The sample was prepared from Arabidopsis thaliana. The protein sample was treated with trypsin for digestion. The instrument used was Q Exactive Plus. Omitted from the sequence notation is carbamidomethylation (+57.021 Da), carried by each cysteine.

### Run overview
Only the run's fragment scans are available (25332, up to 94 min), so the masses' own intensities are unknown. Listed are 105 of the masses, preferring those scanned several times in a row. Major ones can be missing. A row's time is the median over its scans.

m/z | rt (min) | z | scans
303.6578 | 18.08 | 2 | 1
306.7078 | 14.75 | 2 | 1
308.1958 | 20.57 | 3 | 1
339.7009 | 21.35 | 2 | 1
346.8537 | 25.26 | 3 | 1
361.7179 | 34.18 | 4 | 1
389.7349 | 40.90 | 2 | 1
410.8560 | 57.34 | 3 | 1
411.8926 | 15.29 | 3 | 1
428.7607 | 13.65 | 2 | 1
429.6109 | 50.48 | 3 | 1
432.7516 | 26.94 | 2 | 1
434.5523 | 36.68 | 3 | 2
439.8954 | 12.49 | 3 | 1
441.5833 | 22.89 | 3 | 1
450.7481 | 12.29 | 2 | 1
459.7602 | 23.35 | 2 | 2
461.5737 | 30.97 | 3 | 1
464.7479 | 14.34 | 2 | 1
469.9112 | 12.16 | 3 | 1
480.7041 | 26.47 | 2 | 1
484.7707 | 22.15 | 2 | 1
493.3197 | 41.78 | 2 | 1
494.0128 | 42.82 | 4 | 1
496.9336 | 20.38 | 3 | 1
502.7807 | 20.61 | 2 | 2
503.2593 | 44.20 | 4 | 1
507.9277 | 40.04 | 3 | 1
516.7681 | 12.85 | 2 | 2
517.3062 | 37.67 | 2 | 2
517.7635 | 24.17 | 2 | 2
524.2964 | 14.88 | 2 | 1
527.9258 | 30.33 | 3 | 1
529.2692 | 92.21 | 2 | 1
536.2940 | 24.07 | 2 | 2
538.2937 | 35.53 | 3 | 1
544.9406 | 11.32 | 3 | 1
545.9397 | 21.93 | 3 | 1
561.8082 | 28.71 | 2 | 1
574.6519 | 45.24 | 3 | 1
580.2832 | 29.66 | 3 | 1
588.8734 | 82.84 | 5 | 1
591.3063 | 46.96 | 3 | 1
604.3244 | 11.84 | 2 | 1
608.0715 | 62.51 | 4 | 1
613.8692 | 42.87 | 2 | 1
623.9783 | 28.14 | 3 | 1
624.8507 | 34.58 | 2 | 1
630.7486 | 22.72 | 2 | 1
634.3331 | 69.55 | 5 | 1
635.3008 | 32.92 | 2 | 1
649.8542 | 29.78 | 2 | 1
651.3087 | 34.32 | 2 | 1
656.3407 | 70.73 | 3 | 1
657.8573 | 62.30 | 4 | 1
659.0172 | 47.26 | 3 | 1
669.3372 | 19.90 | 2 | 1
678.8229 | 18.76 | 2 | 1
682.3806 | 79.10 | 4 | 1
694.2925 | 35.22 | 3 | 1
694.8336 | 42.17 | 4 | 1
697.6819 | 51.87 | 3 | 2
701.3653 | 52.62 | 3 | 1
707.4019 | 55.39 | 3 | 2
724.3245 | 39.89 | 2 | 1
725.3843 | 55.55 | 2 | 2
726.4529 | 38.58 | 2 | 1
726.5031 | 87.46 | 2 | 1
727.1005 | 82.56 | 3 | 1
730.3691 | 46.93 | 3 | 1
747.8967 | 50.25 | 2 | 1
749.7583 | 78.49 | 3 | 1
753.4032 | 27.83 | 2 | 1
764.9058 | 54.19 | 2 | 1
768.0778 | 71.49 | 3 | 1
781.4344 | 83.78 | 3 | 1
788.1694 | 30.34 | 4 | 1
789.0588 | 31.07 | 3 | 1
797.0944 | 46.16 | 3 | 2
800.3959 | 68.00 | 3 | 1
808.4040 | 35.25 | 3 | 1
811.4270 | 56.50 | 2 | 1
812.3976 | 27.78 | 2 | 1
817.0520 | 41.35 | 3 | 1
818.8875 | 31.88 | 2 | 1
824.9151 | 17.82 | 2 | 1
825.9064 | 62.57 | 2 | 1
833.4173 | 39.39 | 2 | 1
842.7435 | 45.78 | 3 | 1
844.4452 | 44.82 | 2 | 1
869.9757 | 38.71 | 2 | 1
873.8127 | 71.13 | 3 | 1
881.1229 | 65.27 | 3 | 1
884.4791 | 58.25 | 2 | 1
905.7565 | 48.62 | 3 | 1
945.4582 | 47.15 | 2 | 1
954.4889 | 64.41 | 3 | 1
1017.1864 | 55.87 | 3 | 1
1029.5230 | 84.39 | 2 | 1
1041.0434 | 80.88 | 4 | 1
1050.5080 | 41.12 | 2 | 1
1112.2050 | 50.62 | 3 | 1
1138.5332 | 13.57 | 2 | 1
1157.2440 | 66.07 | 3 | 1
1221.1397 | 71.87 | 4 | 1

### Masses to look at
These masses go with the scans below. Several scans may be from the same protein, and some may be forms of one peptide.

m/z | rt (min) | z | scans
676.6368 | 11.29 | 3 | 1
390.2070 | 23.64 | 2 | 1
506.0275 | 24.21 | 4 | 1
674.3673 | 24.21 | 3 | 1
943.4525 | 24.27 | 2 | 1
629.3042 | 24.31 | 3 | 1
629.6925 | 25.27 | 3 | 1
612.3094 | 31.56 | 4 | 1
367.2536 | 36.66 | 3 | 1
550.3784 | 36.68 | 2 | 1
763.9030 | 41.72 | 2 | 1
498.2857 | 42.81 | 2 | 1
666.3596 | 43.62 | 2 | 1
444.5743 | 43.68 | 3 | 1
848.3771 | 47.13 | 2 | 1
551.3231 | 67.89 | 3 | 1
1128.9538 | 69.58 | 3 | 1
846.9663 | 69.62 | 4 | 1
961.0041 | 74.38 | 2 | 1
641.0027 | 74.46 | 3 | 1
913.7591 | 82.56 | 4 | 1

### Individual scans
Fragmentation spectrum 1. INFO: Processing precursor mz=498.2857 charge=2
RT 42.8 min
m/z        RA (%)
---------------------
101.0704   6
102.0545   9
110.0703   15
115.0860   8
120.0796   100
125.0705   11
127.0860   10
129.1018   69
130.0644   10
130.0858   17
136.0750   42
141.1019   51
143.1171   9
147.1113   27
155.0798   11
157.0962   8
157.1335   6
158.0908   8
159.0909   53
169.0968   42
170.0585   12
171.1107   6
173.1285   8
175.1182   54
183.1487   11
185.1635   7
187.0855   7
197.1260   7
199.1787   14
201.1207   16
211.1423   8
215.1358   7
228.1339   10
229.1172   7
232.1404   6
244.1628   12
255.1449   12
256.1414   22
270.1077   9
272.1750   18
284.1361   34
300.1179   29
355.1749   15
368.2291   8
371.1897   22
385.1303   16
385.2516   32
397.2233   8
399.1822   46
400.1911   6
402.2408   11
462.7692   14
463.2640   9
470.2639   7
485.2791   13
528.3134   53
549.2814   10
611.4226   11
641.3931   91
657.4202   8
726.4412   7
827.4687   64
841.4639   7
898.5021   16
Explained peaks: none made
Call: unassigned

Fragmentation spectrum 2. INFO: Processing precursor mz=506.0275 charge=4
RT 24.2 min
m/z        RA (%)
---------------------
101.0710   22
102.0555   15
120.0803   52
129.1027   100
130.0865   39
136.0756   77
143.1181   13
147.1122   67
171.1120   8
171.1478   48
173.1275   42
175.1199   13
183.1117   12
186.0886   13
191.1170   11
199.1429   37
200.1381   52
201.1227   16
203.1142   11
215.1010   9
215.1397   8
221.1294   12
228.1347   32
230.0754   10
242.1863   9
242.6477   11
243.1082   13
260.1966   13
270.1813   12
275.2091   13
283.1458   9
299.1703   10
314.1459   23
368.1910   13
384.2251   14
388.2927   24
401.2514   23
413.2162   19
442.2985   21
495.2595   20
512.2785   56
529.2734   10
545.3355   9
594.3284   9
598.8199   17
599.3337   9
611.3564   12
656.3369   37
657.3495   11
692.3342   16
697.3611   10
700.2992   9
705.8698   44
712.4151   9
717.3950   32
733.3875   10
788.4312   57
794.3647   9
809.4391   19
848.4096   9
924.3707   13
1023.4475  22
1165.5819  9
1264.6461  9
Explained peaks: 101.0710 = Q immonium, 129.1027 = y1-H2O, 130.0865 = y1-NH3, 136.0756 = Y immonium, 147.1122 = y1, 171.1478 = a2, 199.1429 = b2, 242.1863 = a3, 270.1813 = b3, 275.2091 = y2, 314.1459 = ANQ internal, 384.2251 = b4, 388.2927 = y3, 413.2162 = VANQ internal, 495.2595 = b5-NH3, 512.2785 = b5, 594.3284 = b6-NH3, 598.8199 = y9++, 611.3564 = b6, 656.3369 = y10++, 697.3611 = y11-NH3++, 705.8698 = y11++
Call: VVANQVVDNYYRPDLKK
Match probability: 99%
Alternative assignments: none close

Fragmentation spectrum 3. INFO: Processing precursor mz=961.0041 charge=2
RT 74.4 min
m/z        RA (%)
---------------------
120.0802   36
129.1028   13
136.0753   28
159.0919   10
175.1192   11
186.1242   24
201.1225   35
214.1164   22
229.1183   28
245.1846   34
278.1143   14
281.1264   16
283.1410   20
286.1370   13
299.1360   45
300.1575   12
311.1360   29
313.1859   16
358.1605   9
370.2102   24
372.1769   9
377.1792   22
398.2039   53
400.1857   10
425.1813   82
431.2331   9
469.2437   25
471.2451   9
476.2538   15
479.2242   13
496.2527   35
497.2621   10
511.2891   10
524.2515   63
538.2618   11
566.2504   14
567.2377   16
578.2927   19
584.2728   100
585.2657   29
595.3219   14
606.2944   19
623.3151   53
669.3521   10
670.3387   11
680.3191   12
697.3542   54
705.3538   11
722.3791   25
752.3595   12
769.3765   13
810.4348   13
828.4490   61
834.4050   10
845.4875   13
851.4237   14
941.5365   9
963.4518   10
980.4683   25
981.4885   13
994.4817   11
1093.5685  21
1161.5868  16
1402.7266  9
Explained peaks: 120.0802 = F immonium, 136.0753 = Y immonium, 245.1846 = y2, 283.1410 = a2, 286.1370 = VAD internal, 299.1360 = PSN internal, 311.1360 = b2, 313.1859 = NVV internal, 358.1605 = VEE internal, 372.1769 = EEL internal, 377.1792 = YNV internal, 398.2039 = PSNV internal, 425.1813 = b3, 471.2451 = VEEL internal, 496.2527 = a4, 524.2515 = b4, 595.3219 = a5, 606.2944 = b5-NH3, 623.3151 = b5, 705.3538 = b6-NH3, 722.3791 = b6, 810.4348 = y8-H2O, 828.4490 = y8, 834.4050 = b7-NH3, 851.4237 = b7, 941.5365 = y9, 963.4518 = b8-NH3, 980.4683 = b8, 1093.5685 = b9
Call: FYNVVVEELPSNVADLL
Match probability: 99%
Alternative assignments: none close

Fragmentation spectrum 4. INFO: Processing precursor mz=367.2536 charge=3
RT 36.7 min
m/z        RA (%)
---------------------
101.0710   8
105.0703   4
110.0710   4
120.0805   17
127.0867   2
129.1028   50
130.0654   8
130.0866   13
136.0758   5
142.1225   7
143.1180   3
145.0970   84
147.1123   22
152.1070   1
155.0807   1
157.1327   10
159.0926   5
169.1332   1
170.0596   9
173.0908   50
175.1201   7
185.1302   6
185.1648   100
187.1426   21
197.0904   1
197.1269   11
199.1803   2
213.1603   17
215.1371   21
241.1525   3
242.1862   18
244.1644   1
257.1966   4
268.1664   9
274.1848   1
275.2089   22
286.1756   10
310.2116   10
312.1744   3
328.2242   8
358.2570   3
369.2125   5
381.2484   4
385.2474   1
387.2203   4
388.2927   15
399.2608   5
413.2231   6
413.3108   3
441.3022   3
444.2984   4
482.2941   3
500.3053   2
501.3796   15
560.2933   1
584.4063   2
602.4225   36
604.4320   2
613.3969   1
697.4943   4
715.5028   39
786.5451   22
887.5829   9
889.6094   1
Explained peaks: 129.1028 = y1-H2O, 130.0866 = y1-NH3, 145.0970 = TA-CO internal, 147.1123 = y1, 155.0807 = TA-H2O internal, 157.1327 = AL-CO internal, 173.0908 = TA internal, 185.1302 = AL internal, 185.1648 = a2, 187.1426 = IT-CO internal, 197.1269 = IT-H2O internal, 213.1603 = b2, 215.1371 = IT internal, 242.1862 = LK internal, 257.1966 = y2-H2O, 268.1664 = ITA-H2O internal, 275.2089 = y2, 286.1756 = ITA internal, 310.2116 = LTL-H2O internal, 328.2242 = LTL internal, 358.2570 = y6++, 385.2474 = b4, 388.2927 = y3, 399.2608 = ITAL internal, 444.2984 = y8++, 501.3796 = y4, 584.4063 = y5-H2O, 602.4225 = y5, 697.4943 = y6-H2O, 715.5028 = y6, 786.5451 = y7, 887.5829 = y8
Call: VITALTLLKK
Match probability: 99%
Alternative assignments: none close

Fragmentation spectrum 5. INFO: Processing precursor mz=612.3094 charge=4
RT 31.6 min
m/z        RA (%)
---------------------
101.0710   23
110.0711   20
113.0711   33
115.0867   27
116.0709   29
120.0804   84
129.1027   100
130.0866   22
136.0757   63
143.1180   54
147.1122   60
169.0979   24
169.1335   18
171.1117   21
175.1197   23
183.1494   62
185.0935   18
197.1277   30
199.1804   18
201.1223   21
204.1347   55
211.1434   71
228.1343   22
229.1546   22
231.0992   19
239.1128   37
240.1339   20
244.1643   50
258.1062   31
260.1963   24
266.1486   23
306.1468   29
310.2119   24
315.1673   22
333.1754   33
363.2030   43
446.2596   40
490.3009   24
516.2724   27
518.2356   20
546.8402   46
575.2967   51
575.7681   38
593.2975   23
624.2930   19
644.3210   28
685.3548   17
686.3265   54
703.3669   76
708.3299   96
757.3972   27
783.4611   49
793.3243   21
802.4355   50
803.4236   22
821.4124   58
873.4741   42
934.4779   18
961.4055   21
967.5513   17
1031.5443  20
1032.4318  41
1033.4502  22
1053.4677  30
Explained peaks: 110.0711 = H immonium, 129.1027 = y1-H2O, 130.0866 = y1-NH3, 136.0757 = Y immonium, 147.1122 = y1, 239.1128 = b2, 260.1963 = y2, 266.1486 = PPA internal, 363.2030 = PPPA internal, 446.2596 = y4, 516.2724 = y9++, 518.2356 = b9-H2O++, 575.2967 = y5-H2O, 575.7681 = b10++, 593.2975 = y5, 624.2930 = b11++, 644.3210 = y6-CH4SO, 708.3299 = y6, 821.4124 = y7, 934.4779 = y8, 1031.5443 = y9, 1053.4677 = b9
Call: THHGKDYVDPPPAPLLDM[+15.9949]GELK
Match probability: 99%
Alternative assignments: none close

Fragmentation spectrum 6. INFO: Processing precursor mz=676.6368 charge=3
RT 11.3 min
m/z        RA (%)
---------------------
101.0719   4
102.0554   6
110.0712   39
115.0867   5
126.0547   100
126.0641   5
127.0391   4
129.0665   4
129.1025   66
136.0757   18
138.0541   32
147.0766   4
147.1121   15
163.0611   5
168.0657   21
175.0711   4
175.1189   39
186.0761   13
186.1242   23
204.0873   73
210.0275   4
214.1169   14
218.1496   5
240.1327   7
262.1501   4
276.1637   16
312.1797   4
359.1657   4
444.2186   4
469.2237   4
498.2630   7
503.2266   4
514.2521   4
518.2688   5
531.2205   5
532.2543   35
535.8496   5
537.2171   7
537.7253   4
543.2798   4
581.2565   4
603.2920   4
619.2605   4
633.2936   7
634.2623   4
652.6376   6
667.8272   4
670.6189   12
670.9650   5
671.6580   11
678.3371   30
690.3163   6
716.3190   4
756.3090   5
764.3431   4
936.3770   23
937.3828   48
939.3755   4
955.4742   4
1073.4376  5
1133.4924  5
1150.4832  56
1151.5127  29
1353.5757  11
Explained peaks: 101.0719 = Q immonium, 110.0712 = H immonium, 175.1189 = y1, 276.1637 = y2, 359.1657 = b3, 469.2237 = b9-H2O++, 518.2688 = y4, 537.2171 = y9++, 633.2936 = y5, 670.9650 = prec-NH3+++, 678.3371 = b6-H2O, 716.3190 = y13++, 764.3431 = y6, 936.3770 = y8, 955.4742 = b9, 1073.4376 = y9
Call: SRDHTVSATHGDMDQNTR
Match probability: 99%
Alternative assignments: none close

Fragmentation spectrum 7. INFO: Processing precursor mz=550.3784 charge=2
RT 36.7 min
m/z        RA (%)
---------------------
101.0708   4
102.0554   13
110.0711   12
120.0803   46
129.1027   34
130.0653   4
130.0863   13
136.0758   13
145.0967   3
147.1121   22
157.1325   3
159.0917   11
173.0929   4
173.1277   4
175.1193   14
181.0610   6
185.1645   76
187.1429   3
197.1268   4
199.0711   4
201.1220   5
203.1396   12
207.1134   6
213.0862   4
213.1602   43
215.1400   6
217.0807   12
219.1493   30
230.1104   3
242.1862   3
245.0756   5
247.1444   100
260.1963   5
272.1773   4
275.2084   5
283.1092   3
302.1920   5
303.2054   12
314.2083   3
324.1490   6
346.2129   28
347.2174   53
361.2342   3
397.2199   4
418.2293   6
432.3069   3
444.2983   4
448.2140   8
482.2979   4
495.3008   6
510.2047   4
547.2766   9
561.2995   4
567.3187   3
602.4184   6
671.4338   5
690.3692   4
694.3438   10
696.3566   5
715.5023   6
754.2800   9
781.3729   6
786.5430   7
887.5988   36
Same neutral mass as scan 4, at another charge and at about the same time. Shared peaks include that scan's b2, y1, y2, y5, y6, y7, y8 and y8++.
Explained peaks: 129.1027 = y1-H2O, 130.0863 = y1-NH3, 147.1121 = y1, 185.1645 = a2, 213.1602 = b2, 275.2084 = y2, 314.2083 = b3, 444.2983 = y8++, 602.4184 = y5, 715.5023 = y6, 786.5430 = y7, 887.5988 = y8
Call: VITALTLLKK
Match probability: 99%
Alternative assignments: none close
Further peaks fit a co-eluting peptide: DEWHADLSFEDGVK (3+, m/z 549.92): 245.0756 = b2, 418.2293 = y4, 694.3438 = y6, 754.2800 = b6, 781.3729 = y7

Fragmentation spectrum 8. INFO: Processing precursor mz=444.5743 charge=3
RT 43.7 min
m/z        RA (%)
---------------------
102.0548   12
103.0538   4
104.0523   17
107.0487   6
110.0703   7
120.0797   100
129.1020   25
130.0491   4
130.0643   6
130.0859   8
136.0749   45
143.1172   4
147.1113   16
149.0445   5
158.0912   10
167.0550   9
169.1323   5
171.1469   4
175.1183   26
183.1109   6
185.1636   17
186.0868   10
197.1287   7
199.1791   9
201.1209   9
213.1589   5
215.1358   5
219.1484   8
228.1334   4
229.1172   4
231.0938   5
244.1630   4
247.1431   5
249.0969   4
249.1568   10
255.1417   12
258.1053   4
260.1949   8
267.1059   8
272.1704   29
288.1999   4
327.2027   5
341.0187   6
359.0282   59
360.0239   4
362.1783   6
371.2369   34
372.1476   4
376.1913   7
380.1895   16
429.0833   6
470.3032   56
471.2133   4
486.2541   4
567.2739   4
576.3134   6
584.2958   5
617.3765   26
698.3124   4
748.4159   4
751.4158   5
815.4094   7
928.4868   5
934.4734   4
Explained peaks: 102.0548 = E immonium, 104.0523 = M immonium, 120.0797 = F immonium, 158.0912 = y1-NH3, 169.1323 = VP-CO internal, 175.1183 = y1, 185.1636 = a2, 186.0868 = NA internal, 197.1287 = VP internal, 213.1589 = b2, 219.1484 = FV-CO internal, 228.1334 = LN internal, 247.1431 = FV internal, 255.1417 = y2-NH3, 258.1053 = AGE internal, 272.1704 = y2, 327.2027 = b3, 371.2369 = y3, 372.1476 = NAGE internal, 470.3032 = y4, 567.2739 = b6-NH3, 584.2958 = b6, 617.3765 = y5, 698.3124 = b7-NH3, 748.4159 = y6, 934.4734 = y8
Call: VLNAGEMFVVPR
Match probability: 99%
Alternative assignments: none close

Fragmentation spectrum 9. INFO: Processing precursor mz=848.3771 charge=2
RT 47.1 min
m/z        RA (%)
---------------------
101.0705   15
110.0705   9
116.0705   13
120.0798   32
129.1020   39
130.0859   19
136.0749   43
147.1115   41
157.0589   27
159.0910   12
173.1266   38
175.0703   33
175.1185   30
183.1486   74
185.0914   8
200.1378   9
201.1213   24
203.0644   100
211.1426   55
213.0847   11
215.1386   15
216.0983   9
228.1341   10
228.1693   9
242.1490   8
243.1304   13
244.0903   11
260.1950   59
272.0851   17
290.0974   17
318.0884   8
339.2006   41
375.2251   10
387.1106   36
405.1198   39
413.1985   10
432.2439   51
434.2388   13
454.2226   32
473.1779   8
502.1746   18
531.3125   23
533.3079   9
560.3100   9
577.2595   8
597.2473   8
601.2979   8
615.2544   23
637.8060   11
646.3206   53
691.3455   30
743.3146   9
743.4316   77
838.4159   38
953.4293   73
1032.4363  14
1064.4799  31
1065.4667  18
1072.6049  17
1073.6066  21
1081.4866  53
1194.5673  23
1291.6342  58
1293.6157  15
Explained peaks: 101.0705 = Q immonium, 120.0798 = F immonium, 129.1020 = y1-H2O, 130.0859 = y1-NH3, 147.1115 = y1, 175.0703 = a2, 183.1486 = PL-CO internal, 185.0914 = DP-CO internal, 203.0644 = b2, 211.1426 = PL internal, 213.0847 = DP internal, 216.0983 = QD-CO internal, 242.1490 = LQ internal, 244.0903 = QD internal, 260.1950 = y2, 272.0851 = b3-H2O, 290.0974 = b3, 318.0884 = DSD internal, 339.2006 = PLQ internal, 375.2251 = y3, 387.1106 = b4-H2O, 405.1198 = b4, 413.1985 = SDPL internal, 432.2439 = y4, 502.1746 = b5, 531.3125 = y5, 597.2473 = b6-H2O, 601.2979 = PLQDF internal, 615.2544 = b6, 637.8060 = y11-NH3++, 646.3206 = y11++, 691.3455 = y6, 743.3146 = b7, 838.4159 = y7, 953.4293 = y8, 1064.4799 = y9-NH3, 1081.4866 = y9, 1194.5673 = y10, 1291.6342 = y11
Call: SDSDPLQDFCVGDLK
Match probability: 99%
Alternative assignments: none close

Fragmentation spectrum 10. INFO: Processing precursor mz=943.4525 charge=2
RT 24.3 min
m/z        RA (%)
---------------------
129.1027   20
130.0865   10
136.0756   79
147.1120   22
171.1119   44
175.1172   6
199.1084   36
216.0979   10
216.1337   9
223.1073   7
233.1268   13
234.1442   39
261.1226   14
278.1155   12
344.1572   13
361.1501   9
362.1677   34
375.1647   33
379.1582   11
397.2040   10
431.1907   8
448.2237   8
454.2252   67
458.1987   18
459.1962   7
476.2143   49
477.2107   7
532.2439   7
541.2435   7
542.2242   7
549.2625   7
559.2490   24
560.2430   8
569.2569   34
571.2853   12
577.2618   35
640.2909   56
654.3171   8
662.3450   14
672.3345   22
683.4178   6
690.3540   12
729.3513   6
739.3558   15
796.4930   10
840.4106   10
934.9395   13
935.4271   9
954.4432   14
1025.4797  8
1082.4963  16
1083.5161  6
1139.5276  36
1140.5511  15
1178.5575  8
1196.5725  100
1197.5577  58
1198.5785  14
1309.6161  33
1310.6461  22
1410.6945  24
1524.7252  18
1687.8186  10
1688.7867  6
Explained peaks: 129.1027 = y1-H2O, 130.0865 = y1-NH3, 136.0756 = Y immonium, 147.1120 = y1, 171.1119 = a2, 199.1084 = b2, 216.0979 = NT internal, 216.1337 = y2-H2O, 233.1268 = PY-CO internal, 234.1442 = y2, 261.1226 = PY internal, 344.1572 = b3-H2O, 361.1501 = YNT-H2O internal, 362.1677 = b3, 375.1647 = PYN internal, 379.1582 = YNT internal, 397.2040 = y3, 454.2252 = y4, 458.1987 = b4-H2O, 459.1962 = b4-NH3, 476.2143 = b4, 549.2625 = a5, 559.2490 = b5-H2O, 560.2430 = b5-NH3, 569.2569 = y5, 577.2618 = b5, 640.2909 = y6, 662.3450 = a6, 672.3345 = b6-H2O, 690.3540 = b6, 729.3513 = b7-H2O, 739.3558 = y7, 840.4106 = y8, 934.9395 = prec-NH3++, 954.4432 = y9, 1025.4797 = y10, 1082.4963 = y11, 1139.5276 = y12, 1178.5575 = y13-H2O, 1196.5725 = y13, 1309.6161 = y14, 1410.6945 = y15, 1524.7252 = y16, 1687.8186 = y17
Call: TPYNTLGGGANTVADGYSK
Match probability: 99%
Alternative assignments: none close

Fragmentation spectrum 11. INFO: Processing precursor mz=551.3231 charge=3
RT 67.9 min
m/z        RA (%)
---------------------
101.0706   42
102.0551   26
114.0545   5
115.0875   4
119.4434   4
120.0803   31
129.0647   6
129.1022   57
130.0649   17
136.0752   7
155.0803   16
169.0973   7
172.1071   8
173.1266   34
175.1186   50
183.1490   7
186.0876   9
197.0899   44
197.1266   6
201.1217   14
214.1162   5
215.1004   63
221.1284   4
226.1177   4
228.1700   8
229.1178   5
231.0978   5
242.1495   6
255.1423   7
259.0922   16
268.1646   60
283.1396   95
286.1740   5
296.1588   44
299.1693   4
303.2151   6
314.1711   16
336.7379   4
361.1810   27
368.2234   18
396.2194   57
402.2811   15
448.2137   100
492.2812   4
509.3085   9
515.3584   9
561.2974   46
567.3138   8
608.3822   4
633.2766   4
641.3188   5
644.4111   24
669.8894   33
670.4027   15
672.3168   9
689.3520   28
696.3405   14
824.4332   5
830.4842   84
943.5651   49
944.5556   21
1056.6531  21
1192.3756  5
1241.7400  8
Explained peaks: 101.0706 = Q immonium, 102.0551 = E immonium, 114.0545 = b1, 175.1186 = y1, 197.0899 = b2-H2O, 215.1004 = b2, 283.1396 = PGQ internal, 286.1740 = a3, 296.1588 = b3-H2O, 299.1693 = GQL internal, 303.2151 = y2, 314.1711 = b3, 402.2811 = y3, 509.3085 = PGQLI internal, 515.3584 = y4, 644.4111 = y5, 669.8894 = y11++, 830.4842 = y6, 943.5651 = y7, 1056.6531 = y8, 1241.7400 = y10
Call: [+42.0106]-ATVPGQLIWEIVKR
Match probability: 99%
Alternative assignments: none close

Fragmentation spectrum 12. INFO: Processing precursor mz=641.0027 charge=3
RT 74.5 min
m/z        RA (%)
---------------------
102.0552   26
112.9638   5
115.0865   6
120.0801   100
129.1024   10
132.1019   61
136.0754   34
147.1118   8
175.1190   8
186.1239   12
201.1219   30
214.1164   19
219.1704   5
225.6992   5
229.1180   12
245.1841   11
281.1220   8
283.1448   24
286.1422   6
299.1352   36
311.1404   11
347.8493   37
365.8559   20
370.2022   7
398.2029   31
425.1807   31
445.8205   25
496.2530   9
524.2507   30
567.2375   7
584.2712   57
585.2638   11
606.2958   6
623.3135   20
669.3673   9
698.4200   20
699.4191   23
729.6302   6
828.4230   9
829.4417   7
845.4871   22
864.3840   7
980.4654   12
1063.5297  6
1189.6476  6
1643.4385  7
Same neutral mass as scan 3, in a different charge state and at about the same time. Shared peaks include scan 3's b2, b3, b4, b5, b8 and y2.
Explained peaks: 102.0552 = E immonium, 120.0801 = F immonium, 132.1019 = y1, 136.0754 = Y immonium, 245.1841 = y2, 281.1220 = PSN-H2O internal, 283.1448 = a2, 299.1352 = PSN internal, 311.1404 = b2, 398.2029 = PSNV internal, 425.1807 = b3, 496.2530 = a4, 524.2507 = b4, 606.2958 = b5-NH3, 623.3135 = b5, 980.4654 = b8
Call: FYNVVVEELPSNVADLL
Match probability: 90%
Alternative assignments: none close

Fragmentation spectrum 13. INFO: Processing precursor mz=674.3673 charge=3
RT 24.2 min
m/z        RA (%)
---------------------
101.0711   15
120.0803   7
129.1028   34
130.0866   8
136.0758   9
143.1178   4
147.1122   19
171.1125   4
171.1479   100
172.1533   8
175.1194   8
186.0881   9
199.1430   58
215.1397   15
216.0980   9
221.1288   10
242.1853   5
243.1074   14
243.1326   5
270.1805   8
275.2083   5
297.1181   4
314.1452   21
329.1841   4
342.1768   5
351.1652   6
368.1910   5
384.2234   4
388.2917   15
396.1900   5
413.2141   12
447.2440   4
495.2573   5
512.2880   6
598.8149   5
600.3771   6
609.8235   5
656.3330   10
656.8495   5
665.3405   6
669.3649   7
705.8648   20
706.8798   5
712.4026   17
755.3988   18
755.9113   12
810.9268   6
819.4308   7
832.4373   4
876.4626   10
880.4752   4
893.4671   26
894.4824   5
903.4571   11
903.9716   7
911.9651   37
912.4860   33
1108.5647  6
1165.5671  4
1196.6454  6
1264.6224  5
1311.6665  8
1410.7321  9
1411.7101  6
The same neutral mass as scan 2, at another charge and at about the same time. Recurring here: scan 2's b4, b5, y1, y2, y3, y9++, y10++ and y11++.
Explained peaks: 101.0711 = Q immonium, 129.1028 = y1-H2O, 130.0866 = y1-NH3, 136.0758 = Y immonium, 143.1178 = VA-CO internal, 147.1122 = y1, 171.1125 = VA internal, 171.1479 = a2, 172.1533 = a2 iso1, 186.0881 = AN internal, 199.1430 = b2, 242.1853 = a3, 243.1074 = NQ internal, 270.1805 = b3, 275.2083 = y2, 314.1452 = ANQ internal, 342.1768 = NQV internal, 384.2234 = b4, 388.2917 = y3, 413.2141 = VANQ internal, 495.2573 = b5-NH3, 512.2880 = b5, 598.8149 = y9++, 600.3771 = y5, 656.3330 = y10++, 705.8648 = y11++, 755.3988 = y12++, 810.9268 = y13-NH3++, 819.4308 = y13++, 876.4626 = y14++, 903.4571 = y15-NH3++, 911.9651 = y15++, 1196.6454 = y9, 1311.6665 = y10, 1410.7321 = y11
Call: VVANQVVDNYYRPDLKK
Match probability: 99%
Alternative assignments: none close

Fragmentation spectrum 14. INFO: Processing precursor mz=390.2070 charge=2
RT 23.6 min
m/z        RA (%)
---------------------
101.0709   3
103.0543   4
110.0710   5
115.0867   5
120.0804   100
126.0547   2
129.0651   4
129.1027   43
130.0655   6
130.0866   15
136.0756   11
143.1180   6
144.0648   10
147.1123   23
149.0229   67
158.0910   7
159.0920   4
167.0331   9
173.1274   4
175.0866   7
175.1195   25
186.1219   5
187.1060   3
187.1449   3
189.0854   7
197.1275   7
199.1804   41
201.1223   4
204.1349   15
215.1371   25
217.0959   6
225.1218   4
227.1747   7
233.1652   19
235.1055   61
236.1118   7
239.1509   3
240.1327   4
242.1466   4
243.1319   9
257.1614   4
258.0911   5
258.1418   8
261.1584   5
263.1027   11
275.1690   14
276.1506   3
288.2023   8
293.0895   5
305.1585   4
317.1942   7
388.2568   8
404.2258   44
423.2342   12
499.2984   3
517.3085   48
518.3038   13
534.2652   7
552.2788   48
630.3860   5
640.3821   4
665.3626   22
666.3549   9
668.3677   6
Explained peaks: 120.0804 = F immonium, 158.0910 = y1-NH3, 175.1195 = y1, 235.1055 = a2, 236.1118 = a2 iso1, 263.1027 = b2, 317.1942 = y3, 404.2258 = y4, 499.2984 = y5-H2O, 517.3085 = y5
Call: DFLSAAR
Match probability: 99%
Alternative assignments: none close

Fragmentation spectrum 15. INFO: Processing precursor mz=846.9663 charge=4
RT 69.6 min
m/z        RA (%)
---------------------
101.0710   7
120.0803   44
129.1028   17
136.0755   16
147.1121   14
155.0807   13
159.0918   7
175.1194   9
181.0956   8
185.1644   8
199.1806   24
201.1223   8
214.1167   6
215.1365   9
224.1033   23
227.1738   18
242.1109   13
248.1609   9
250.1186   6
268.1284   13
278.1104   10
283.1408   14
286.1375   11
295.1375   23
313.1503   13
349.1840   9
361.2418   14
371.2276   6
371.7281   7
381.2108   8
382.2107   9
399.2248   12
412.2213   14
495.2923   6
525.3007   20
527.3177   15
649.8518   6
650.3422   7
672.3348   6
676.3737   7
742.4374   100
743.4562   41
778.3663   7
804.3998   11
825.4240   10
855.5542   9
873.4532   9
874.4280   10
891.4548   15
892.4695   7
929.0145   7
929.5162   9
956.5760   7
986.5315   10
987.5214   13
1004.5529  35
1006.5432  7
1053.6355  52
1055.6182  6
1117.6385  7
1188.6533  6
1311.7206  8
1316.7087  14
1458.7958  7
Explained peaks: 101.0710 = Q immonium, 120.0803 = F immonium, 129.1028 = y1-H2O, 147.1121 = y1, 155.0807 = PG internal, 199.1806 = a2, 227.1738 = b2, 248.1609 = y2, 268.1284 = PST-H2O internal, 283.1408 = PNA internal, 286.1375 = PST internal, 295.1375 = NPT-H2O internal, 313.1503 = NPT internal, 361.2418 = y3, 371.2276 = SAVL internal, 371.7281 = y7++, 382.2107 = PNAV internal, 399.2248 = LPST internal, 412.2213 = PGSAV internal, 495.2923 = PNAVL internal, 525.3007 = PGSAVL internal, 527.3177 = y10++, 676.3737 = b6, 742.4374 = y7, 873.4532 = b8-H2O, 874.4280 = b8-NH3, 891.4548 = b8, 929.0145 = y18++, 929.5162 = y18++ iso1, 956.5760 = y9, 986.5315 = b9-H2O, 987.5214 = b9-NH3, 1004.5529 = b9, 1053.6355 = y10, 1311.7206 = y13, 1316.7087 = b13, 1458.7958 = y14
Call: LITSFNSQLPGSAVLPSTLFGSNPTIPNAVLTK
Match probability: 90%
Alternative assignments: none close

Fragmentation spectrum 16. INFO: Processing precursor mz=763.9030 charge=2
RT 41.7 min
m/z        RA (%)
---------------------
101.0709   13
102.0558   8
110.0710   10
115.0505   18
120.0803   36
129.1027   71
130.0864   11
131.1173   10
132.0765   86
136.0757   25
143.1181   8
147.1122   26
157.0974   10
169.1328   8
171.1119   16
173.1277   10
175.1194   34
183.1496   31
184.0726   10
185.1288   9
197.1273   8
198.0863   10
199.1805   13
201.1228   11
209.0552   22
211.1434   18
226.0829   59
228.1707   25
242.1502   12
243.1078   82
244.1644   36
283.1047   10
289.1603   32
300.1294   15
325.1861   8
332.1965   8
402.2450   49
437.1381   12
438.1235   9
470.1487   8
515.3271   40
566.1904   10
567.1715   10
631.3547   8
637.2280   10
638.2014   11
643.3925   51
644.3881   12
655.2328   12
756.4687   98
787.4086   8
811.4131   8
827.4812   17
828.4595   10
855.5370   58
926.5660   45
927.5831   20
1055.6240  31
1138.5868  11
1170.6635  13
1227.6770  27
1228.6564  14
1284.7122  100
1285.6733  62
Explained peaks: 101.0709 = Q immonium, 102.0558 = E immonium, 115.0505 = GG internal, 143.1181 = AV-CO internal, 171.1119 = AV internal, 175.1194 = y1, 226.0829 = b2-NH3, 242.1502 = LQ internal, 243.1078 = b2, 283.1047 = b3-NH3, 289.1603 = y2, 300.1294 = b3, 402.2450 = y3, 515.3271 = y4, 643.3925 = y5, 655.2328 = b7-NH3, 756.4687 = y6, 855.5370 = y7, 926.5660 = y8, 1055.6240 = y9, 1170.6635 = y10, 1227.6770 = y11, 1284.7122 = y12
Call: NQGGDEAVLQILNR
Match probability: 99%
Alternative assignments: none close

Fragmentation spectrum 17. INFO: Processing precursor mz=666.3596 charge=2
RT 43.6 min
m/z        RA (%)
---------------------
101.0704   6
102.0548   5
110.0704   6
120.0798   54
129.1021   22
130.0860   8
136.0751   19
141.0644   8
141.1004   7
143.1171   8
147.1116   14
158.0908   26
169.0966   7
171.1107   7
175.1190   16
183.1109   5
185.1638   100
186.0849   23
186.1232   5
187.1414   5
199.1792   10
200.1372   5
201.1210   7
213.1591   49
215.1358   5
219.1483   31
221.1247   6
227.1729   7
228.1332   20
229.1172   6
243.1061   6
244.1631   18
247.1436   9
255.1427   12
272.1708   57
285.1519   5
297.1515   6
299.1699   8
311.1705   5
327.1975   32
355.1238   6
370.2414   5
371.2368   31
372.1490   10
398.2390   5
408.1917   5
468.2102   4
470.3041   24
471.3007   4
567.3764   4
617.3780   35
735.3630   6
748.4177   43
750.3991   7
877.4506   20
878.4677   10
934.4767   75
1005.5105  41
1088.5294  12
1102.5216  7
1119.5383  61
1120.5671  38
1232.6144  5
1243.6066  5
Same neutral mass as scan 8, at another charge and at about the same time. The peaks in common include scan 8's b3, y1, y2, y3, y4, y5, y6 and y8.
Explained peaks: 102.0548 = E immonium, 120.0798 = F immonium, 158.0908 = y1-NH3, 175.1190 = y1, 185.1638 = a2, 186.0849 = NA internal, 200.1372 = LN-CO internal, 213.1591 = b2, 219.1483 = FV-CO internal, 228.1332 = LN internal, 243.1061 = NAG internal, 247.1436 = FV internal, 255.1427 = y2-NH3, 272.1708 = y2, 299.1699 = LNA internal, 327.1975 = b3, 370.2414 = a4, 371.2368 = y3, 372.1490 = NAGE internal, 398.2390 = b4, 470.3041 = y4, 617.3780 = y5, 748.4177 = y6, 877.4506 = y7, 934.4767 = y8, 1005.5105 = y9, 1102.5216 = y10-NH3
Call: VLNAGEMFVVPR
Match probability: 99%
Alternative assignments: none close

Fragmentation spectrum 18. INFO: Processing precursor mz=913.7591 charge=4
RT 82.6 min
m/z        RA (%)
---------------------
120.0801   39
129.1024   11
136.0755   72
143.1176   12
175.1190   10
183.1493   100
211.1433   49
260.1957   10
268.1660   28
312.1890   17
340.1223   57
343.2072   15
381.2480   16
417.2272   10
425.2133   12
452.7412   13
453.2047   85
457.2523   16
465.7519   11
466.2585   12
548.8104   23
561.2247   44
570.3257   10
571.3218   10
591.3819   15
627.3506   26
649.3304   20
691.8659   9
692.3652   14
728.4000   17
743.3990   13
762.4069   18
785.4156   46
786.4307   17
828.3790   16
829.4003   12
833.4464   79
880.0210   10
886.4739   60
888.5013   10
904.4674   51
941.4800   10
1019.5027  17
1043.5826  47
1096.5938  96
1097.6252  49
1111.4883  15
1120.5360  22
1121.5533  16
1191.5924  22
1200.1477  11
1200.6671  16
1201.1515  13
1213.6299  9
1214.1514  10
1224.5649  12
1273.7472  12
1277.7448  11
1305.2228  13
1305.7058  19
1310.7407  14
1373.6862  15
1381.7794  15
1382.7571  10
Explained peaks: 120.0801 = F immonium, 175.1190 = y1, 183.1493 = IP-CO internal, 211.1433 = IP internal, 268.1660 = PIG internal, 312.1890 = TIP internal, 340.1223 = b3, 343.2072 = y3, 381.2480 = PVLA internal, 417.2272 = b8++, 425.2133 = a4, 453.2047 = b4, 457.2523 = y4, 465.7519 = b9++, 548.8104 = y11++, 570.3257 = y5, 591.3819 = PVLAPL internal, 627.3506 = y6, 649.3304 = b6, 728.4000 = y7, 762.4069 = b7, 785.4156 = y8, 833.4464 = b8, 886.4739 = y9, 1043.5826 = b10, 1096.5938 = y11, 1200.1477 = y23++, 1305.2228 = y25++, 1310.7407 = b13, 1381.7794 = y14
Call: DSHIPVLAPLPIGFSVFMVHLATIPITGTGINPAR
Match probability: 80%
Alternative assignments: DSHIPVLAPLPIGFAVFM[+15.9949]VHLATIPITGTGINPAR 5%; none of these 15%

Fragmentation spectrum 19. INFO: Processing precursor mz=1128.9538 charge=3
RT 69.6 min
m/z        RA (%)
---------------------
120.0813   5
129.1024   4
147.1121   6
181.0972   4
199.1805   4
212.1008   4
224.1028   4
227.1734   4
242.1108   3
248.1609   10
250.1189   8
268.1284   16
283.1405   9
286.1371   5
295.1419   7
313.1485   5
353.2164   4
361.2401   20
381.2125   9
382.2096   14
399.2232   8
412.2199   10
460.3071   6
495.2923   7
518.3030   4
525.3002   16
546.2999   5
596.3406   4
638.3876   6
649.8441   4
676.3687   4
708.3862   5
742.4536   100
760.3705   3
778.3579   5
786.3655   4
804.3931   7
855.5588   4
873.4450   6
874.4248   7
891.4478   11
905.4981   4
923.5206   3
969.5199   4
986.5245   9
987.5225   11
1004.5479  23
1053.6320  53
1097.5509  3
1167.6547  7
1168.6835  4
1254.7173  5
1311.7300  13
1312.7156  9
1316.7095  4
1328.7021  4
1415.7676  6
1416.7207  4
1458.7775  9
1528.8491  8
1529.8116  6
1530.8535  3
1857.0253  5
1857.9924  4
The same neutral mass as scan 15, in a different charge state and at about the same time. Shared peaks include scan 15's b13, y1, y2, y3, y7, y10, y13 and y14.
Explained peaks: 120.0813 = F immonium, 129.1024 = y1-H2O, 147.1121 = y1, 199.1805 = a2, 227.1734 = b2, 248.1609 = y2, 283.1405 = PNA internal, 295.1419 = NPT-H2O internal, 313.1485 = NPT internal, 361.2401 = y3, 382.2096 = PNAV internal, 399.2232 = LPST internal, 412.2199 = PGSAV internal, 460.3071 = y4, 495.2923 = PNAVL internal, 525.3002 = PGSAVL internal, 596.3406 = PNAVLT internal, 676.3687 = b6, 742.4536 = y7, 873.4450 = b8-H2O, 874.4248 = b8-NH3, 891.4478 = b8, 986.5245 = b9-H2O, 987.5225 = b9-NH3, 1004.5479 = b9, 1053.6320 = y10, 1167.6547 = y11, 1254.7173 = y12, 1311.7300 = y13, 1316.7095 = b13, 1415.7676 = b14, 1458.7775 = y14, 1528.8491 = b15, 1857.0253 = y18
Call: LITSFNSQLPGSAVLPSTLFGSNPTIPNAVLTK
Match probability: 99%
Alternative assignments: none close

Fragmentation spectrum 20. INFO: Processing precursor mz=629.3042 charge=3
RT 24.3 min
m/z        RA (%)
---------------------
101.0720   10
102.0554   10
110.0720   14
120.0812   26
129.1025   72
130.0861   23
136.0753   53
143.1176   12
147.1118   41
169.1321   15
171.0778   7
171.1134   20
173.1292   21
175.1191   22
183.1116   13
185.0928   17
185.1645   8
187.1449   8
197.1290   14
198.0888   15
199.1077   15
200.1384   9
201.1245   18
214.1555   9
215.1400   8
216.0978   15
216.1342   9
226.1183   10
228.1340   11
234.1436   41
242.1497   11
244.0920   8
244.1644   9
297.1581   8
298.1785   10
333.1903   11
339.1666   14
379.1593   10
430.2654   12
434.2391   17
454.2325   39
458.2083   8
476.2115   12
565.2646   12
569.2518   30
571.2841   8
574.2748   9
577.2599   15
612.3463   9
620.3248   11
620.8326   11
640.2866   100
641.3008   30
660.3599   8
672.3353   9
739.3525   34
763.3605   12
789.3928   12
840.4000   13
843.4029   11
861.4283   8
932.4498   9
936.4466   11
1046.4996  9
The same neutral mass as scan 10, in a different charge state and at about the same time. Shared peaks include scan 10's b5, y1, y2, y4, y5, y6, y7 and y8.
Explained peaks: 129.1025 = y1-H2O, 130.0861 = y1-NH3, 136.0753 = Y immonium, 147.1118 = y1, 171.1134 = a2, 173.1292 = TV-CO internal, 183.1116 = TV-H2O internal, 187.1449 = TL-CO internal, 197.1290 = TL-H2O internal, 199.1077 = b2, 201.1245 = TV internal, 215.1400 = TL internal, 216.0978 = NT internal, 216.1342 = y2-H2O, 228.1340 = LGG internal, 234.1436 = y2, 244.0920 = ADG internal, 379.1593 = YNT internal, 454.2325 = y4, 458.2083 = b4-H2O, 476.2115 = b4, 569.2518 = y5, 577.2599 = b5, 640.2866 = y6, 672.3353 = b6-H2O, 739.3525 = y7, 840.4000 = y8, 843.4029 = b9-H2O, 932.4498 = b10, 936.4466 = y9-H2O, 1046.4996 = b11
Call: TPYNTLGGGANTVADGYSK
Match probability: 99%
Alternative assignments: none close

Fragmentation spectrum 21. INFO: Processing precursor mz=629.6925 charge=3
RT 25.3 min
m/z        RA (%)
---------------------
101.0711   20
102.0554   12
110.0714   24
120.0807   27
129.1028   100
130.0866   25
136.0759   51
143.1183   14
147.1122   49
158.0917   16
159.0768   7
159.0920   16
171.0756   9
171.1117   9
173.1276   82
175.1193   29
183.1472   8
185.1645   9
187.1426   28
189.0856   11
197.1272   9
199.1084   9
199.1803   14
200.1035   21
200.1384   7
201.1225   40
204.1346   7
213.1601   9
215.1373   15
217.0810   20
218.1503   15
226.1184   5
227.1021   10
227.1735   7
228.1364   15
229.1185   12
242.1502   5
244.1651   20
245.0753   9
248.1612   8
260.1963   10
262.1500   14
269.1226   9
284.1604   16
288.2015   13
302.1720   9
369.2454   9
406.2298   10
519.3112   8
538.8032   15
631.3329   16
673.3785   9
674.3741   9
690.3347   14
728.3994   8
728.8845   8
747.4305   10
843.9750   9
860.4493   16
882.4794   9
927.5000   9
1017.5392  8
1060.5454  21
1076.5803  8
Explained peaks: 101.0711 = Q immonium, 129.1028 = y1-H2O, 130.0866 = y1-NH3, 147.1122 = y1, 173.1276 = a2, 200.1035 = AAG internal, 201.1225 = b2, 248.1612 = y2, 284.1604 = b3-H2O, 302.1720 = b3, 406.2298 = y4, 519.3112 = y5, 728.3994 = y15-NH3++, 843.9750 = y17++, 1017.5392 = y10
Call: TVTIQAAGKDQGVVLGTTK
Match probability: 90%
Alternative assignments: none close

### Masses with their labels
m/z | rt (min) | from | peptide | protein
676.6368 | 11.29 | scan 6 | SRDHTVSATHGDMDQNTR | EIF4A1 (or a close relative)
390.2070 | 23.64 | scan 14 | DFLSAAR | C2HC zinc finger plants domain-containing protein (Q9FIJ8)
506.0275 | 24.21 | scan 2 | VVANQVVDNYYRPDLKK | RPL28C
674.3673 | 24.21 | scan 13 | VVANQVVDNYYRPDLKK | RPL28C
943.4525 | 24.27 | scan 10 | TPYNTLGGGANTVADGYSK | PIP2-7
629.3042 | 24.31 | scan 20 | TPYNTLGGGANTVADGYSK | PIP2-7
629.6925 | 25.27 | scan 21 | TVTIQAAGKDQGVVLGTTK | RPL28C
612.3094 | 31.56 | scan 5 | THHGKDYVDPPPAPLLDM[+15.9949]GELK | PIP2-7
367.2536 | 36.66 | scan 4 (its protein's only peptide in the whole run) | VITALTLLKK | PBB1 (rests on one peptide)
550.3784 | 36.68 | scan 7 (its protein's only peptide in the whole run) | VITALTLLKK | PBB1 (rests on one peptide)
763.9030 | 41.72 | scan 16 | NQGGDEAVLQILNR | C2HC zinc finger plants domain-containing protein (Q9FIJ8)
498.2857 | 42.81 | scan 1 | unlabelled | -
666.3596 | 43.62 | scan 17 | VLNAGEMFVVPR | At1g18980
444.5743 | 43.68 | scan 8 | VLNAGEMFVVPR | At1g18980
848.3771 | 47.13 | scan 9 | SDSDPLQDFCVGDLK | At1g18980 (or a close relative)
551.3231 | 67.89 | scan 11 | [+42.0106]-ATVPGQLIWEIVKR | RPL28C
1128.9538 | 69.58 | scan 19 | LITSFNSQLPGSAVLPSTLFGSNPTIPNAVLTK | At1g18980
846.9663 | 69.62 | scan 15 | LITSFNSQLPGSAVLPSTLFGSNPTIPNAVLTK | At1g18980
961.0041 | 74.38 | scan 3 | FYNVVVEELPSNVADLL | EIF4A1 (or a close relative)
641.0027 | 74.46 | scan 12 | FYNVVVEELPSNVADLL | EIF4A1 (or a close relative)
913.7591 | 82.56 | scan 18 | DSHIPVLAPLPIGFSVFMVHLATIPITGTGINPAR (uncertain) | PIP2-6, if the peptide is right

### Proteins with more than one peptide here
- Scans 2, 11, 13 and 21: 3 peptides of Large ribosomal subunit protein eL28y (RPL28C, Q9M0E2). These scans cover residues 2-15, 56-74 and 100-116 of its 143 residues.
- Scans 3, 6 and 12: 2 peptides of Eukaryotic initiation factor 4A-1 (EIF4A1, P41376). These scans cover residues 300-317 and 396-412 of its 412 residues. Each could also come from a close relative.
- Scans 5, 10 and 20: 2 peptides of Aquaporin PIP2-7 (PIP2-7, P93004). These scans cover residues 11-32 and 142-160 of its 280 residues.
- Scans 8, 9, 15, 17 and 19: 3 peptides of Germin-like protein subfamily T member 2 (At1g18980, Q9LMC9). These scans cover residues 28-42, 143-154 and 170-202 of its 220 residues. 1 of the peptides could also come from a close relative.
- Scans 14 and 16: 2 peptides of C2HC zinc finger plants domain-containing protein (Q9FIJ8). These scans cover residues 32-38 and 84-97 of its 202 residues.